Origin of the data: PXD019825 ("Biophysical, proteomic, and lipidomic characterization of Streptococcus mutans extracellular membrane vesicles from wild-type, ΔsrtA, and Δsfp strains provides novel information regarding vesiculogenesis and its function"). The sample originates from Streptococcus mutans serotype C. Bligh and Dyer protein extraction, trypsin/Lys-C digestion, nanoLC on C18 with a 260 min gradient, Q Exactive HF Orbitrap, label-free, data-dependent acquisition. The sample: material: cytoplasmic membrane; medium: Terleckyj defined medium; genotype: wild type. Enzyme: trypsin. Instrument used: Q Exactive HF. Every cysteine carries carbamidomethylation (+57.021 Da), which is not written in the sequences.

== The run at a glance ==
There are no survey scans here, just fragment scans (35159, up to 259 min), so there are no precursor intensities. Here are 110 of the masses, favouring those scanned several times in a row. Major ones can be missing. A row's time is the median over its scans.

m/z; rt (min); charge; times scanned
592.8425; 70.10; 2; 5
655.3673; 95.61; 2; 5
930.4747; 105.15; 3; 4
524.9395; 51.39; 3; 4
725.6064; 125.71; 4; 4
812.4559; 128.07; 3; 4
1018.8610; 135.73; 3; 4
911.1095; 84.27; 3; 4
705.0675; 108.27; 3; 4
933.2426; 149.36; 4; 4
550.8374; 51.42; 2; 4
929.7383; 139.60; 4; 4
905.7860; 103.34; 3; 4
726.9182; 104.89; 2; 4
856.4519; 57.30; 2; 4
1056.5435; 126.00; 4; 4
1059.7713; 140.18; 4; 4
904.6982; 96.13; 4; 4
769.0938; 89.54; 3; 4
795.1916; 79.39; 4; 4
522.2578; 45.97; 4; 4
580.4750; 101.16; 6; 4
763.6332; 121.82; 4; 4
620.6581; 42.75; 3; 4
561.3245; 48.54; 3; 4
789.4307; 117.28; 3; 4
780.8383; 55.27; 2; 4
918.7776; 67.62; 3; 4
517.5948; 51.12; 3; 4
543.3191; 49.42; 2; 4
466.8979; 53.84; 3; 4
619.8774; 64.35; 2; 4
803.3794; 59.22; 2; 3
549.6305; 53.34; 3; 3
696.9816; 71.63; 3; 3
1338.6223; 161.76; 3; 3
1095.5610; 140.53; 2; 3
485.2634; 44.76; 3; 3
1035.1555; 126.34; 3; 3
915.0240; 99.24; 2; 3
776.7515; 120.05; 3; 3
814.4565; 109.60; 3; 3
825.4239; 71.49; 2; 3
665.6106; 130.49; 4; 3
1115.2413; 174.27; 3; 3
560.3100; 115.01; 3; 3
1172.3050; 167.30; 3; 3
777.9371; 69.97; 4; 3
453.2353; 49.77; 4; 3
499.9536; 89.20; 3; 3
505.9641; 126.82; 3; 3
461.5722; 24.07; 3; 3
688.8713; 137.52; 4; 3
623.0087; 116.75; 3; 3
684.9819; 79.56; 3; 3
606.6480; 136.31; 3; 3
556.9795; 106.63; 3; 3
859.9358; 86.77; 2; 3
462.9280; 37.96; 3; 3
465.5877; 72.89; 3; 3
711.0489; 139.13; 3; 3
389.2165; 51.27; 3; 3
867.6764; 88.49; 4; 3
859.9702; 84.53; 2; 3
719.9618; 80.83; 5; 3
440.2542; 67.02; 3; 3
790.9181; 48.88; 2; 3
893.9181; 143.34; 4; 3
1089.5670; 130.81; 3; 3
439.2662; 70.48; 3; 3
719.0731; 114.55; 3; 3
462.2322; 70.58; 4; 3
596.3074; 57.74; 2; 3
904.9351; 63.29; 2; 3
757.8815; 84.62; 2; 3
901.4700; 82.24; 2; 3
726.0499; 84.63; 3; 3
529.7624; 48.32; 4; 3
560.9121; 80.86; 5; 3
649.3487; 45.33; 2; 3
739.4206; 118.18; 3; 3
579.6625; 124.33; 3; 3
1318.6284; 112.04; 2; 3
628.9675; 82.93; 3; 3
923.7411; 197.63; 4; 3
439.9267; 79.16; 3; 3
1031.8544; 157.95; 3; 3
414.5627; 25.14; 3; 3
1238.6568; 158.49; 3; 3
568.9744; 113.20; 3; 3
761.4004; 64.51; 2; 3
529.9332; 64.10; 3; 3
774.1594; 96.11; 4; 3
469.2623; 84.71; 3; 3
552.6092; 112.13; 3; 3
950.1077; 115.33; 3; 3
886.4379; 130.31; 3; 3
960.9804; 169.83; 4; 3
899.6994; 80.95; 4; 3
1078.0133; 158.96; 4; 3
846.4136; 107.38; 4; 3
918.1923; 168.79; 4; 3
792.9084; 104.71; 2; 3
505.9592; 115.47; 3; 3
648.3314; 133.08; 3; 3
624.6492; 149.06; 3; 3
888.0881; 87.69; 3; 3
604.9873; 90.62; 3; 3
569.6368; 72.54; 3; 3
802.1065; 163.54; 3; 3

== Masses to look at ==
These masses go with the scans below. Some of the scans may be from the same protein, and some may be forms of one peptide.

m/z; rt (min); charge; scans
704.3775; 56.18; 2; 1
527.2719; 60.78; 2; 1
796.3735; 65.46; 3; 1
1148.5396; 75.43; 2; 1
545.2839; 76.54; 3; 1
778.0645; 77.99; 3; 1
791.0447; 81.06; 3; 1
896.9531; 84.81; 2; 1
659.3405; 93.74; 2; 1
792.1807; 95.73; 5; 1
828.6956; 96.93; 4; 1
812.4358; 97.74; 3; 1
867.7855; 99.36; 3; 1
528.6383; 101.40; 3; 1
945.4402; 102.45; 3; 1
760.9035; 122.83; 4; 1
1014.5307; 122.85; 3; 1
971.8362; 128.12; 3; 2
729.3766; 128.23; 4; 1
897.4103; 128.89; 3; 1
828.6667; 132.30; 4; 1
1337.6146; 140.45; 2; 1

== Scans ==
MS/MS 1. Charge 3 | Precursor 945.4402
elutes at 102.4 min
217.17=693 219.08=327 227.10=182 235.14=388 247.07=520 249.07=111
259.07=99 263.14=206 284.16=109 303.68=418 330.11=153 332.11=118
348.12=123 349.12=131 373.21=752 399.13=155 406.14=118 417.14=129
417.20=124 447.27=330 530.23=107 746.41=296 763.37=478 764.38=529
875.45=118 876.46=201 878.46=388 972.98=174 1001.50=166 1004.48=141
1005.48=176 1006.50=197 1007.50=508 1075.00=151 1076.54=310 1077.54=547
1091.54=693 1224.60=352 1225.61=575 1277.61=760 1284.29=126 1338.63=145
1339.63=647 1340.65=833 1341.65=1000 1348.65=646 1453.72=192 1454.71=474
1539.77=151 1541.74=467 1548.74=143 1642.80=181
Proposed sequence: VYEM(ox)FM(ox)GPLDASIAWSEEGLEGSRK
P(correct): 99%
Source protein: Leucine--tRNA ligase (leuS, Q8DS85)
Assignments: 235.14: a2, 263.14: b2, 447.27: y4, 746.41: y7, 875.45: y8, 972.98: y18 2+, 1001.50: y19 2+, 1004.48: y9, 1005.48: y9 M+1, 1075.00: y20 2+, 1091.54: y10, 1277.61: y11, 1348.65: y12, 1548.74: y14

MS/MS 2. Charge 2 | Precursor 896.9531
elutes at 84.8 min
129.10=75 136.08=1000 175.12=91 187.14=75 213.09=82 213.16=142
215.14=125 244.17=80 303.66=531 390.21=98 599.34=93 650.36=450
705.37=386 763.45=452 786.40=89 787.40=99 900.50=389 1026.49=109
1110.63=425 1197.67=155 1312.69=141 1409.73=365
Proposed sequence: YGYPDSPLHIFINTR
P(correct): 99%
Source protein: Glycerol dehydrogenase (IGS65_001785, A0AAX1K409)
Assignments: 136.08: Imm-Y, 175.12: y1, 213.09: PD internal, 390.21: y3, 599.34: y10 2+, 650.36: y5, 705.37: y12 2+, 763.45: y6, 900.50: y7, 1110.63: y9, 1197.67: y10, 1312.69: y11, 1409.73: y12

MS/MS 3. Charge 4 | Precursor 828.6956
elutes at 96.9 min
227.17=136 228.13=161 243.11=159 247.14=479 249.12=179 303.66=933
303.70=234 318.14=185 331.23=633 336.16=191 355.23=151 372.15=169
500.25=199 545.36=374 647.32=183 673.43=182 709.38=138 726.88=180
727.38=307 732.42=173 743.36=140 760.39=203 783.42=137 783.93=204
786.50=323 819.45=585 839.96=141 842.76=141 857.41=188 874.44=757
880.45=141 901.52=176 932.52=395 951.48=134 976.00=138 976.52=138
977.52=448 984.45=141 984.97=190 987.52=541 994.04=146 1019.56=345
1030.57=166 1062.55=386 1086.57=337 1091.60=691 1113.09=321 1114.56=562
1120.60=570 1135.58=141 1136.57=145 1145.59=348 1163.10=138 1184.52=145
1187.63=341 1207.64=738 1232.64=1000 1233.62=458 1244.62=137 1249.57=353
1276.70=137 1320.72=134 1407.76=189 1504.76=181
Proposed sequence: unknown

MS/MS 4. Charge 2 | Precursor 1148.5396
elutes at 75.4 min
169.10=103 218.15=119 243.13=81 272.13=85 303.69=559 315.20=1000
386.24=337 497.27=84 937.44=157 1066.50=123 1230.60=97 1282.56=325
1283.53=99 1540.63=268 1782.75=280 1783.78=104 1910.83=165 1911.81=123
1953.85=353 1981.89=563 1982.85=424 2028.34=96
Proposed sequence: RDGSFFNIETDEELEQAPAK
P(correct): 90%
Source protein: Leucine--tRNA ligase (leuS, Q8DS85)
Assignments: 169.10: AP internal, 218.15: y2, 243.13: IE internal, 272.13: b2, 315.20: y3, 386.24: y4, 497.27: y5-NH3, 937.44: b8, 1066.50: b9, 1230.60: y11, 1282.56: b11, 1540.63: b13, 1782.75: b15, 1910.83: b16, 1981.89: b17

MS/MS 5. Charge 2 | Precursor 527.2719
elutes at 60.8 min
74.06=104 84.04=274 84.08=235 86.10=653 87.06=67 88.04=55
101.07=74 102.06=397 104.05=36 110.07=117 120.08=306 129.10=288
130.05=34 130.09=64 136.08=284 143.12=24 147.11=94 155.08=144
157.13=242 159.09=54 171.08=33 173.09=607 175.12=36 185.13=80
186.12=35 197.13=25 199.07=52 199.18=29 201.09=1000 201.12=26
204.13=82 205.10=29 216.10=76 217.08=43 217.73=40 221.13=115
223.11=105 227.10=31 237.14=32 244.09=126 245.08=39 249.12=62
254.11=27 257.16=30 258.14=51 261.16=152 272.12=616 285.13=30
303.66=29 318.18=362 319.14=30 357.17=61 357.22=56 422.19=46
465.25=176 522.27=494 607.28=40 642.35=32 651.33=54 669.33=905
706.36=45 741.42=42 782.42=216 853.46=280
Proposed sequence: AEAIFGFGGGK
P(correct): 99%
Source protein: Glycerol dehydrogenase (IGS65_001785, A0AAX1K409)
Assignments: 84.04: Imm-E-H2O, 84.08: Imm-K-NH3, 86.10: Imm-L/I, 102.06: Imm-E, 120.08: Imm-F, 129.10: y1-H2O, 130.09: y1-NH3, 147.11: y1, 157.13: AI-CO internal, 173.09: a2, 185.13: AI internal, 186.12: y2-H2O, 201.09: b2, 204.13: y2, 205.10: FG internal, 254.11: b3-H2O, 261.16: y3, 272.12: b3, 318.18: y4, 319.14: GFGG internal, 465.25: y5, 522.27: y6, 669.33: y7, 782.42: y8, 853.46: y9

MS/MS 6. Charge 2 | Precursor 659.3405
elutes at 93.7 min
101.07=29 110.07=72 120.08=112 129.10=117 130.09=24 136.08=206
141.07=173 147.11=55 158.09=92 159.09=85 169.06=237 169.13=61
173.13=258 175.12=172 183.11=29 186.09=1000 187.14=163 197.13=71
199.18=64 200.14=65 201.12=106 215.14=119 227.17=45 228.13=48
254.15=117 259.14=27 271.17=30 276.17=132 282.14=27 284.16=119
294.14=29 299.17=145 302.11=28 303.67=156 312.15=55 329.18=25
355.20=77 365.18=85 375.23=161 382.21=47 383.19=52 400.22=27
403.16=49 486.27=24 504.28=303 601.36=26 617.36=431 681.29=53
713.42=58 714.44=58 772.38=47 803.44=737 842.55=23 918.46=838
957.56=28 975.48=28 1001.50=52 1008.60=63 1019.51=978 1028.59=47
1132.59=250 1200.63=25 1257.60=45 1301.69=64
Proposed sequence: ANLTDWLEVTR
P(correct): 99%
Source protein: Leucine--tRNA ligase (leuS, Q8DS85)
Assignments: 158.09: a2, 159.09: Imm-W, 169.06: b2-NH3, 173.13: VT-CO internal, 175.12: y1, 183.11: VT-H2O internal, 186.09: b2, 187.14: LT-CO internal, 197.13: LT-H2O internal, 200.14: NL-CO internal, 201.12: VT internal, 215.14: LT internal, 228.13: NL internal, 259.14: y2-NH3, 271.17: a3, 276.17: y2, 282.14: b3-NH3, 299.17: b3, 302.11: DW internal, 329.18: NLT internal, 375.23: y3, 382.21: b4-H2O, 383.19: b4-NH3, 400.22: b4, 403.16: TDW internal, 486.27: y4-H2O, 504.28: y4, 617.36: y5, 803.44: y6, 918.46: y7, 1001.50: y8-H2O, 1019.51: y8, 1132.59: y9

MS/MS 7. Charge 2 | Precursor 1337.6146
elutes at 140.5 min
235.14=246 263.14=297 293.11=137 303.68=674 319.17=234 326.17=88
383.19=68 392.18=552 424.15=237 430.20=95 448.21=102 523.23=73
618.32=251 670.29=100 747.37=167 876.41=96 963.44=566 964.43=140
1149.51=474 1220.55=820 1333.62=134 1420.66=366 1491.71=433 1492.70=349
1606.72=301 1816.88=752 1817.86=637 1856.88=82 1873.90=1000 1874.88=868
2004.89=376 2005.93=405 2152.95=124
Proposed sequence: VYEMFMGPLDASIAWSEEGLEGSR
P(correct): 99%
Source protein: Leucine--tRNA ligase (leuS, Q8DS85)
Assignments: 235.14: a2, 263.14: b2, 293.11: YE internal, 319.17: y3, 326.17: PLD internal, 383.19: GPLD internal, 392.18: b3, 424.15: YEM internal, 430.20: y4-H2O, 448.21: y4, 523.23: b4, 618.32: y6, 670.29: b5, 747.37: y7, 876.41: y8, 963.44: y9, 1149.51: y10, 1220.55: y11, 1333.62: y12, 1420.66: y13, 1491.71: y14, 1606.72: y15, 1816.88: y17, 1856.88: y18-NH3, 1873.90: y18

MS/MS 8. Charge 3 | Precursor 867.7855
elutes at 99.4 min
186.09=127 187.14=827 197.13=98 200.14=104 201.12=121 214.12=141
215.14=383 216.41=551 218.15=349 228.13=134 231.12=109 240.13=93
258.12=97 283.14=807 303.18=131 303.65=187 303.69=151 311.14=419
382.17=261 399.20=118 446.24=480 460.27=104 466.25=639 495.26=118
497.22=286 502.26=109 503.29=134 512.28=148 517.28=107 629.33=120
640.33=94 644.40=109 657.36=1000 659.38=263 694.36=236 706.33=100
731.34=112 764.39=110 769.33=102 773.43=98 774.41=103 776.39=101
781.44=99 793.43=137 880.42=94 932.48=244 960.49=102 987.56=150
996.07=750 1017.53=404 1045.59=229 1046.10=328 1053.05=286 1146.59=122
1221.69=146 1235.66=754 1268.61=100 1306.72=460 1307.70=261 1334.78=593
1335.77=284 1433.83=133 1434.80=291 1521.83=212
Proposed sequence: YFWAGIGDGISKAPEVEHAILEAK
P(correct): 99%
Source protein: Glycerol dehydrogenase (IGS65_001785, A0AAX1K409)
Assignments: 200.14: y2-H2O, 201.12: y2-NH3, 218.15: y2, 228.13: GIG internal, 283.14: a2, 311.14: b2, 460.27: y4, 497.22: b3, 644.40: y6, 781.44: y7, 932.48: y18 2+, 1017.53: y20 2+, 1053.05: y21 2+, 1235.66: y11, 1306.72: y12, 1434.80: y13, 1521.83: y14

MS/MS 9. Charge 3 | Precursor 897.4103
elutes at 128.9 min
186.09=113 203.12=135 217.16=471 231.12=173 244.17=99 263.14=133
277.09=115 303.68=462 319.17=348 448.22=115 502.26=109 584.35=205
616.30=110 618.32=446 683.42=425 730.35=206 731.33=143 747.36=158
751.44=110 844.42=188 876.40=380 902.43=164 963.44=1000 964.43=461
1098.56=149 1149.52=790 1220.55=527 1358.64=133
Proposed sequence: VYEM(ox)FMGPLDASIAWSEEGLEGSR
P(correct): 50%
Lower-ranked matches: VYEMFM(ox)GPLDASIAWSEEGLEGSR - 40%
Localization is not certain.
Source protein: Leucine--tRNA ligase (leuS, Q8DS85)
Assignments (best match): 263.14: b2, 277.09: EM(ox) internal, 319.17: y3, 448.22: y4, 618.32: y6, 730.35: y7-NH3, 747.36: y7, 876.40: y8, 963.44: y9, 1149.52: y10, 1220.55: y11

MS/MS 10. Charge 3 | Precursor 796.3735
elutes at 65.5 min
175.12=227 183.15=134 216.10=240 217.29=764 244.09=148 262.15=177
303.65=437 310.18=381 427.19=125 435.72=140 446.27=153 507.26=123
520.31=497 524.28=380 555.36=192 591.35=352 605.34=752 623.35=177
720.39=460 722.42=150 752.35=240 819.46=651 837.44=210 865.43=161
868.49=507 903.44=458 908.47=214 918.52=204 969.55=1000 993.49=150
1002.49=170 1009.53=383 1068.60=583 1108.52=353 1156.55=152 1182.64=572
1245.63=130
Proposed sequence: SQQTISASNANEM(ox)TADYLAISR
P(correct): 90%
Source protein: GntR family transcriptional regulator (IGS65_002925, A0AAX1K471)
Assignments: 175.12: y1, 216.10: b2, 262.15: y2, 427.19: b4-H2O, 446.27: y4, 722.42: y6, 837.44: y7, 1009.53: y9, 1156.55: y10

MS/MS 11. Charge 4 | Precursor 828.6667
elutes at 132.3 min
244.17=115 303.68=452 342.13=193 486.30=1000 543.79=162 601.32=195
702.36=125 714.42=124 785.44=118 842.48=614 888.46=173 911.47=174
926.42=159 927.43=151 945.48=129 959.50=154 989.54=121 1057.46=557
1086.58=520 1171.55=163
Proposed sequence: GLEKGDYYMIITLPEDLSQNAASVLTDEPK with an M+1 precursor
P(correct): 55%
Source protein: YhgE/Pip domain-containing protein (IGS65_007450, A0AAX1K1U7), if the peptide is right
Assignments: 244.17: y2, 342.13: PED internal, 702.36: y6, 888.46: y8, 926.42: b8, 959.50: y9, 1057.46: b9

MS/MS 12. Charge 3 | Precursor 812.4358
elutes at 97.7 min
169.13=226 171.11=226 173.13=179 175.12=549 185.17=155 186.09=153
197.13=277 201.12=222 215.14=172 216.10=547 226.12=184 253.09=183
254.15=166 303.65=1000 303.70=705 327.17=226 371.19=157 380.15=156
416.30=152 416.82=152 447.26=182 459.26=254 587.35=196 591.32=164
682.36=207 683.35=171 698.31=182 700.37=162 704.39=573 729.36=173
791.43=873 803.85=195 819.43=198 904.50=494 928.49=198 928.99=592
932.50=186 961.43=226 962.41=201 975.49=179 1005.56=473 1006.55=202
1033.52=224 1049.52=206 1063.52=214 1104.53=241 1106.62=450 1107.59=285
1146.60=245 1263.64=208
Proposed sequence: NTANSVLPSAATSLTTLSSGLTQAK with an M+2 precursor
P(correct): 90%
Source protein: YhgE/Pip domain-containing protein (IGS65_007450, A0AAX1K1U7)
Assignments: 201.12: y2-NH3, 216.10: b2, 327.17: PSAA internal, 447.26: y4, 682.36: b7-H2O, 683.35: b7-NH3, 700.37: b7, 704.39: y7, 791.43: y8, 904.50: y9, 1005.56: y10, 1106.62: y11

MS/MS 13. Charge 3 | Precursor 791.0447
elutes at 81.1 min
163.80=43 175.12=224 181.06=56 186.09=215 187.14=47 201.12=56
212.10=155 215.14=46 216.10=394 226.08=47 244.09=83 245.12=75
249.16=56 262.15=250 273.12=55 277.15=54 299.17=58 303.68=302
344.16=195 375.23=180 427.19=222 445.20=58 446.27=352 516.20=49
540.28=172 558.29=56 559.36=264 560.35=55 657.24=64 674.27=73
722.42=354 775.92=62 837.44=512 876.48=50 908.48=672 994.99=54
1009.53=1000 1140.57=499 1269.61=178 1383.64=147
Relative to scan 10, this peptide measures about 15.99 Da lighter. Shared peaks include that scan's b2, y1, y2, y4, y6, y7 and y9. Moved by the same mass: scan 10's y10 to 1140.57.
Proposed sequence: SQQTISASNANEMTADYLAISR
P(correct): 99%
Source protein: GntR family transcriptional regulator (IGS65_002925, A0AAX1K471)
Assignments: 175.12: y1, 186.09: NA internal, 187.14: TI-CO internal, 201.12: IS internal, 215.14: TI internal, 216.10: b2, 226.08: NE-H2O internal, 244.09: NE internal, 245.12: y2-NH3, 249.16: YL-CO internal, 262.15: y2, 273.12: ASN internal, 277.15: YL internal, 344.16: b3, 375.23: y3, 427.19: b4-H2O, 445.20: b4, 446.27: y4, 540.28: b5-H2O, 558.29: b5, 559.36: y5, 722.42: y6, 837.44: y7, 908.48: y8, 1009.53: y9, 1140.57: y10, 1269.61: y11

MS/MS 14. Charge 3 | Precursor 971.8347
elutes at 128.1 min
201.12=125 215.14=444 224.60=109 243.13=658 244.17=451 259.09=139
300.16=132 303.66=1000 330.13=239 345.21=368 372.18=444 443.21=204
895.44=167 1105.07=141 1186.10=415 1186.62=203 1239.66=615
Proposed sequence: IEEAVYQLLEALGEDPNREGLLDTPK with an M+1 precursor
P(correct): 90%
Source protein: GTP cyclohydrolase 1 (folE, Q8DUG2)
Assignments: 215.14: a2, 243.13: b2, 244.17: y2, 259.09: EE internal, 330.13: EEA internal, 345.21: y3, 372.18: b3, 443.21: b4, 1186.10: y21 2+, 1239.66: y11

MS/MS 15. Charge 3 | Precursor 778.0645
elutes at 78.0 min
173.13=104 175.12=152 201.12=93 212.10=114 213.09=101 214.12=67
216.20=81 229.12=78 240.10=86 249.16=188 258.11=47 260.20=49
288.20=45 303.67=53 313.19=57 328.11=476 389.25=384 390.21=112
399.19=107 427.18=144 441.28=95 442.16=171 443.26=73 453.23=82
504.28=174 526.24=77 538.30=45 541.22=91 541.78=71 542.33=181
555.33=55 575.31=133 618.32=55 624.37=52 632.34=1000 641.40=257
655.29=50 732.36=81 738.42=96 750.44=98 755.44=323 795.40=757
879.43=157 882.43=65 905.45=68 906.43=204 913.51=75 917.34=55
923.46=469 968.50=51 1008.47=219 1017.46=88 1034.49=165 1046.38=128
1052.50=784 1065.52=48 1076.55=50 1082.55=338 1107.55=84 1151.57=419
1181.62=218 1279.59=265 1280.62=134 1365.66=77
Proposed sequence: SLKNVVNPDDVVEQYGADTLR
P(correct): 99%
Source protein: Leucine--tRNA ligase (leuS, Q8DS85)
Assignments: 173.13: a2, 175.12: y1, 201.12: b2, 212.10: NP internal, 213.09: PD internal, 214.12: NV internal, 229.12: VE internal, 240.10: EQ-H2O internal, 258.11: EQ internal, 288.20: y2, 313.19: NVV internal, 328.11: PDD internal, 389.25: y3, 427.18: PDDV internal, 441.28: KNVV internal, 442.16: NPDD internal, 443.26: b4, 453.23: y8-H2O 2+, 504.28: y4, 541.78: b10 2+, 542.33: b5, 575.31: y5, 624.37: b6-NH3, 632.34: y6, 641.40: b6, 655.29: PDDVVE internal, 738.42: b7-NH3, 755.44: b7, 795.40: y7, 879.43: b16 2+, 905.45: y8-H2O, 906.43: y8-NH3, 923.46: y8, 1034.49: y9-H2O, 1052.50: y9, 1065.52: b10-NH3, 1082.55: b10, 1151.57: y10, 1181.62: b11, 1365.66: y12

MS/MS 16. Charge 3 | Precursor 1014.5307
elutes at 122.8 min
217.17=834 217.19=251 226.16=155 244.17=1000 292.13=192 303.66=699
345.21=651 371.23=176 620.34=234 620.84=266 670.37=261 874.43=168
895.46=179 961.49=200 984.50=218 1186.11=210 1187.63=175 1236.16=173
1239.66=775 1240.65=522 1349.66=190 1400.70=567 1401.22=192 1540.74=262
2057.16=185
Proposed sequence: KIEEAVYQLLEALGEDPNREGLLDTPK with an M+1 precursor
P(correct): 65%
Lower-ranked matches: KIEEAVYQLLEALGEDPN(deam)REGLLDTPK - 10%
The 1 Da shift has two readings: isotope or deamidation.
Source protein: GTP cyclohydrolase 1 (folE, Q8DUG2), if the peptide is right
Assignments (best match): 226.16: y2-H2O, 244.17: y2, 345.21: y3, 371.23: b3, 620.34: y11 2+, 620.84: y11 2+ M+1, 670.37: b6, 961.49: b8, 1186.11: y21 2+, 1239.66: y11, 1540.74: y14

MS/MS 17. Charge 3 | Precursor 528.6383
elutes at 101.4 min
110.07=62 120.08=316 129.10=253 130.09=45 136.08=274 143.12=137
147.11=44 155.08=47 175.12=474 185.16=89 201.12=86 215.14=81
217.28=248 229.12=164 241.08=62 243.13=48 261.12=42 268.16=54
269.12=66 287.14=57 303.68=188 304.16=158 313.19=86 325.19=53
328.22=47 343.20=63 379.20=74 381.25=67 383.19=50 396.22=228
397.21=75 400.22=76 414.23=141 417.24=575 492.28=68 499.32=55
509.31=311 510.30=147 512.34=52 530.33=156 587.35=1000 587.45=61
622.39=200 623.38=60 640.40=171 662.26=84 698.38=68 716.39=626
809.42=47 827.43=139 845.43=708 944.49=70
Proposed sequence: QAITLLVEEGILER
P(correct): 99%
Source protein: GntR family transcriptional regulator (IGS65_002925, A0AAX1K471)
Assignments: 175.12: y1, 201.12: VE-CO internal, 215.14: IT internal, 229.12: VE internal, 243.13: LE internal, 287.14: y2-NH3, 304.16: y2, 313.19: b3, 328.22: ITL internal, 396.22: b4-H2O, 397.21: b4-NH3, 400.22: y3-NH3, 414.23: b4, 417.24: y3, 509.31: b5-H2O, 530.33: y4, 587.35: y5, 622.39: b6-H2O, 623.38: b6-NH3, 640.40: b6, 698.38: y6-H2O, 716.39: y6, 827.43: y7-H2O, 845.43: y7

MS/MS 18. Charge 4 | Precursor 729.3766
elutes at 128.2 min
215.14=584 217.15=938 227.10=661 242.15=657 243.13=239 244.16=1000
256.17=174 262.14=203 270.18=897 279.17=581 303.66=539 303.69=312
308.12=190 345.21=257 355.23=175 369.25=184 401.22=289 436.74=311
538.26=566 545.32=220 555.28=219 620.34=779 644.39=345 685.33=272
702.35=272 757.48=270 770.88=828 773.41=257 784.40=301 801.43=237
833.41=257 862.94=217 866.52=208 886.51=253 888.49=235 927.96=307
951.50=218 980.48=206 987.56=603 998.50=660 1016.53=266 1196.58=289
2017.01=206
Proposed sequence: IEEAVYQLLEALGEDPNREGLLDTPK with an M+2 precursor
P(correct): 90%
Source protein: GTP cyclohydrolase 1 (folE, Q8DUG2)
Assignments: 215.14: a2, 242.15: ALG internal, 243.13: b2, 244.16: y2, 345.21: y3, 355.23: QLL internal, 436.74: y8 2+, 620.34: y11 2+, 770.88: y14 2+, 833.41: b7, 862.94: y16 2+

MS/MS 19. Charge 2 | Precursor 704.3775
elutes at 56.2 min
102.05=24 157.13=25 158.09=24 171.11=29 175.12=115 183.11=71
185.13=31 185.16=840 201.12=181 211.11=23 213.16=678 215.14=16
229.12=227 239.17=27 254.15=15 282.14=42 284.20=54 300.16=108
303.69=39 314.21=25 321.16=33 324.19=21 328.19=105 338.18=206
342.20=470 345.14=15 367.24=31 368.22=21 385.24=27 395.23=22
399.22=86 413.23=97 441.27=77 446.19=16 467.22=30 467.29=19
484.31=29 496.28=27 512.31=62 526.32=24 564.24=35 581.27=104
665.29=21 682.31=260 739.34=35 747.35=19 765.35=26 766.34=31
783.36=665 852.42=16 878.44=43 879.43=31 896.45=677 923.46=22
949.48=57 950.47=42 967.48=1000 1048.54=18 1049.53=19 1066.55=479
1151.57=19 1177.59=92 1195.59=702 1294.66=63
Proposed sequence: IVEVALTTNEYR
P(correct): 99%
Source protein: Glycerol dehydrogenase (IGS65_001785, A0AAX1K409)
Assignments: 102.05: Imm-E, 157.13: AL-CO internal, 158.09: y1-NH3, 171.11: VA internal, 175.12: y1, 185.13: AL internal, 185.16: a2, 201.12: VE-CO internal, 211.11: VE-H2O internal, 213.16: b2, 215.14: LT internal, 229.12: VE internal, 282.14: EVA-H2O internal, 284.20: VAL internal, 300.16: EVA internal, 314.21: a3, 321.16: y2-NH3, 324.19: b3-H2O, 328.19: VEV internal, 338.18: y2, 342.20: b3, 345.14: TNE internal, 385.24: VALT internal, 399.22: VEVA internal, 441.27: b4, 446.19: TTNE internal, 467.22: y3, 484.31: a5, 512.31: b5, 564.24: y4-NH3, 581.27: y4, 665.29: y5-NH3, 682.31: y5, 765.35: y6-H2O, 766.34: y6-NH3, 783.36: y6, 878.44: y7-H2O, 879.43: y7-NH3, 896.45: y7, 949.48: y8-H2O, 967.48: y8, 1048.54: y9-H2O, 1049.53: y9-NH3, 1066.55: y9, 1177.59: y10-H2O, 1195.59: y10, 1294.66: y11

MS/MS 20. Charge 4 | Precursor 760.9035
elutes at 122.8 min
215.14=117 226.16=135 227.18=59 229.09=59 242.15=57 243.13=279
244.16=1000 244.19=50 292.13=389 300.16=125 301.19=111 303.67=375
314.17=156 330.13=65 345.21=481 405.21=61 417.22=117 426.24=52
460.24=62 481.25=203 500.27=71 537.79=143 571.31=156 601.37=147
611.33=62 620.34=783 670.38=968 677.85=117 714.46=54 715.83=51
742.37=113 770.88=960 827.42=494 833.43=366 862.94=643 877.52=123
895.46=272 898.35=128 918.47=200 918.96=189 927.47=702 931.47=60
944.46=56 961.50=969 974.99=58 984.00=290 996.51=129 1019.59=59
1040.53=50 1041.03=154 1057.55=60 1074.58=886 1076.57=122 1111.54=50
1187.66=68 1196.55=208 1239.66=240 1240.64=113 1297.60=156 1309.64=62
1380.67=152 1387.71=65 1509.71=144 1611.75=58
Proposed sequence: KIEEAVYQLLEALGEDPNREGLLDTPK
P(correct): 99%
Source protein: GTP cyclohydrolase 1 (folE, Q8DUG2)
Assignments: 215.14: IE-CO internal, 226.16: y2-H2O, 227.18: LL internal, 242.15: QL internal, 243.13: IE internal, 244.16: y2, 292.13: YQ internal, 300.16: EAV internal, 314.17: LEA internal, 330.13: EEA internal, 345.21: y3, 405.21: YQL internal, 417.22: b7 2+, 460.24: y4, 481.25: b8 2+, 500.27: b4, 537.79: b9 2+, 571.31: b5, 611.33: y11-H2O 2+, 620.34: y11 2+, 670.38: b6, 677.85: y12 2+, 742.37: y13 2+, 770.88: y14 2+, 827.42: y15 2+, 833.43: b7, 862.94: y16 2+, 918.96: y17-NH3 2+, 927.47: y17 2+, 944.46: b8-NH3, 961.50: b8, 974.99: y18-H2O 2+, 984.00: y18 2+, 1057.55: b9-NH3, 1074.58: b9, 1187.66: b10, 1239.66: y11

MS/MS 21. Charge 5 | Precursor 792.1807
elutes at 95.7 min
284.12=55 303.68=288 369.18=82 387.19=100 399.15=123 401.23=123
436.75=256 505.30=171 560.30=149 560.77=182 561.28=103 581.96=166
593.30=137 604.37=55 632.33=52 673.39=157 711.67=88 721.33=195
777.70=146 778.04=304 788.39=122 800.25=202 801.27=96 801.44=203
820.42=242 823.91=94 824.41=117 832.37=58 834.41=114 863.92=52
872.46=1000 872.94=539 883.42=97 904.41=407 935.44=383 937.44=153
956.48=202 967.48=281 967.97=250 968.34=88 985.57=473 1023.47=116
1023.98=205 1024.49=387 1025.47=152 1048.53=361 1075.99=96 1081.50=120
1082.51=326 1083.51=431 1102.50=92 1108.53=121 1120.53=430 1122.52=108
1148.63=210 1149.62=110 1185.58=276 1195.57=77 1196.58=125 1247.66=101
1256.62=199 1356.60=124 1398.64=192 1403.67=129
Proposed sequence: DIPFYSMCEHHLVPFHGLAHVAYIPSDGCVTGLSK with an M+2 precursor
P(correct): 60%
Source protein: GTP cyclohydrolase 1 (folE, Q8DUG2), if the peptide is right
Assignments: 505.30: y5, 560.77: y11 2+, 604.37: y6, 788.39: prec-NH3 5+, 937.44: b15 2+, 1023.47: y10, 1025.47: b17-H2O 2+, 1102.50: y11-H2O, 1120.53: y11

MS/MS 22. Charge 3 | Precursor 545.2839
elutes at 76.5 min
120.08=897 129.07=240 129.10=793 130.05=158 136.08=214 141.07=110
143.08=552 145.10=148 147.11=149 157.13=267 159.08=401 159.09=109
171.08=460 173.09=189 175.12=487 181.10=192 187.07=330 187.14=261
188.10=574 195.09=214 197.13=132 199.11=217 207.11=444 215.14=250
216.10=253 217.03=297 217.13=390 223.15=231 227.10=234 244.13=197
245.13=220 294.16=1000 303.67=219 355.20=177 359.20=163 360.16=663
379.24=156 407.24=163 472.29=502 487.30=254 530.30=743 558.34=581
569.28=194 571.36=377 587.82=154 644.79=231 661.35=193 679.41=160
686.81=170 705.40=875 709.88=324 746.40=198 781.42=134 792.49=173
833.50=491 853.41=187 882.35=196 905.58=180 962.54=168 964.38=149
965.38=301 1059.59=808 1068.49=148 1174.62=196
Proposed sequence: NTPFDPEKFAQAIR
P(correct): 99%
Source protein: Glycerol dehydrogenase (IGS65_001785, A0AAX1K409)
Assignments: 120.08: Imm-F, 175.12: y1, 188.10: a2, 216.10: b2, 355.20: PEK internal, 360.16: PFD internal, 487.30: y4, 530.30: y9 2+, 558.34: y5, 587.82: y10 2+, 661.35: y11 2+, 705.40: y6, 709.88: y12 2+, 833.50: y7, 962.54: y8, 1059.59: y9, 1174.62: y10

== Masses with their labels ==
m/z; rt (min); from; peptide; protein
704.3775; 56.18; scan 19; IVEVALTTNEYR; Glycerol dehydrogenase (A0AAX1K409)
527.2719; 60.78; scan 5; AEAIFGFGGGK; Glycerol dehydrogenase (A0AAX1K409)
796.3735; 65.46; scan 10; SQQTISASNANEM(ox)TADYLAISR; GntR family transcriptional regulator (A0AAX1K471)
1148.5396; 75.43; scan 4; RDGSFFNIETDEELEQAPAK; leuS
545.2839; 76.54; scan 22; NTPFDPEKFAQAIR; Glycerol dehydrogenase (A0AAX1K409)
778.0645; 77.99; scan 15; SLKNVVNPDDVVEQYGADTLR; leuS
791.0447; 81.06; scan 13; SQQTISASNANEMTADYLAISR; GntR family transcriptional regulator (A0AAX1K471)
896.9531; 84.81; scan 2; YGYPDSPLHIFINTR; Glycerol dehydrogenase (A0AAX1K409)
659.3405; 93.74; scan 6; ANLTDWLEVTR; leuS
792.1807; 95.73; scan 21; DIPFYSMCEHHLVPFHGLAHVAYIPSDGCVTGLSK with an M+2 precursor (uncertain); folE, if the peptide is right
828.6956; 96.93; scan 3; not assigned; -
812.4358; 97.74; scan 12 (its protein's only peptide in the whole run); NTANSVLPSAATSLTTLSSGLTQAK with an M+2 precursor; YhgE/Pip domain-containing protein (A0AAX1K1U7) (rests on one peptide)
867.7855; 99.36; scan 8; YFWAGIGDGISKAPEVEHAILEAK; Glycerol dehydrogenase (A0AAX1K409)
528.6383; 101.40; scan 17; QAITLLVEEGILER; GntR family transcriptional regulator (A0AAX1K471)
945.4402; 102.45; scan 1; VYEM(ox)FM(ox)GPLDASIAWSEEGLEGSRK; leuS
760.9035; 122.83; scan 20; KIEEAVYQLLEALGEDPNREGLLDTPK; folE
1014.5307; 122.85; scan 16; KIEEAVYQLLEALGEDPNREGLLDTPK with an M+1 precursor (uncertain); folE, if the peptide is right
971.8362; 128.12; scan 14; IEEAVYQLLEALGEDPNREGLLDTPK with an M+1 precursor; folE
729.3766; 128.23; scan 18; IEEAVYQLLEALGEDPNREGLLDTPK with an M+2 precursor; folE
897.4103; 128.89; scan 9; VYEM(ox)FMGPLDASIAWSEEGLEGSR (site uncertain); leuS
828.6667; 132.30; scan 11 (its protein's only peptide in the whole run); GLEKGDYYMIITLPEDLSQNAASVLTDEPK with an M+1 precursor (uncertain); YhgE/Pip domain-containing protein (A0AAX1K1U7), if the peptide is right (rests on one peptide)
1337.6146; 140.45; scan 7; VYEMFMGPLDASIAWSEEGLEGSR; leuS

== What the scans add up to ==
- Scans 1, 4, 6, 7, 9 and 15: 5 peptides of Leucine--tRNA ligase (leuS, Q8DS85). These scans cover residues 468-478, 591-610 and 614-659 of its 833 residues.
- Scans 2, 5, 8, 19 and 22: 5 peptides of Glycerol dehydrogenase (IGS65_001785, A0AAX1K409). These scans cover residues 85-95, 140-154, 163-186 and 329-354 of its 363 residues.
- Scans 10, 13 and 17: 2 peptides of GntR family transcriptional regulator (IGS65_002925, A0AAX1K471). These scans cover residues 46-59 and 173-194 of its 232 residues.
- Scans 14, 18 and 20: 2 peptides of GTP cyclohydrolase 1 (folE, Q8DUG2). These scans cover residues 11-37 of its 192 residues. Scans 16 and 21 may belong here too.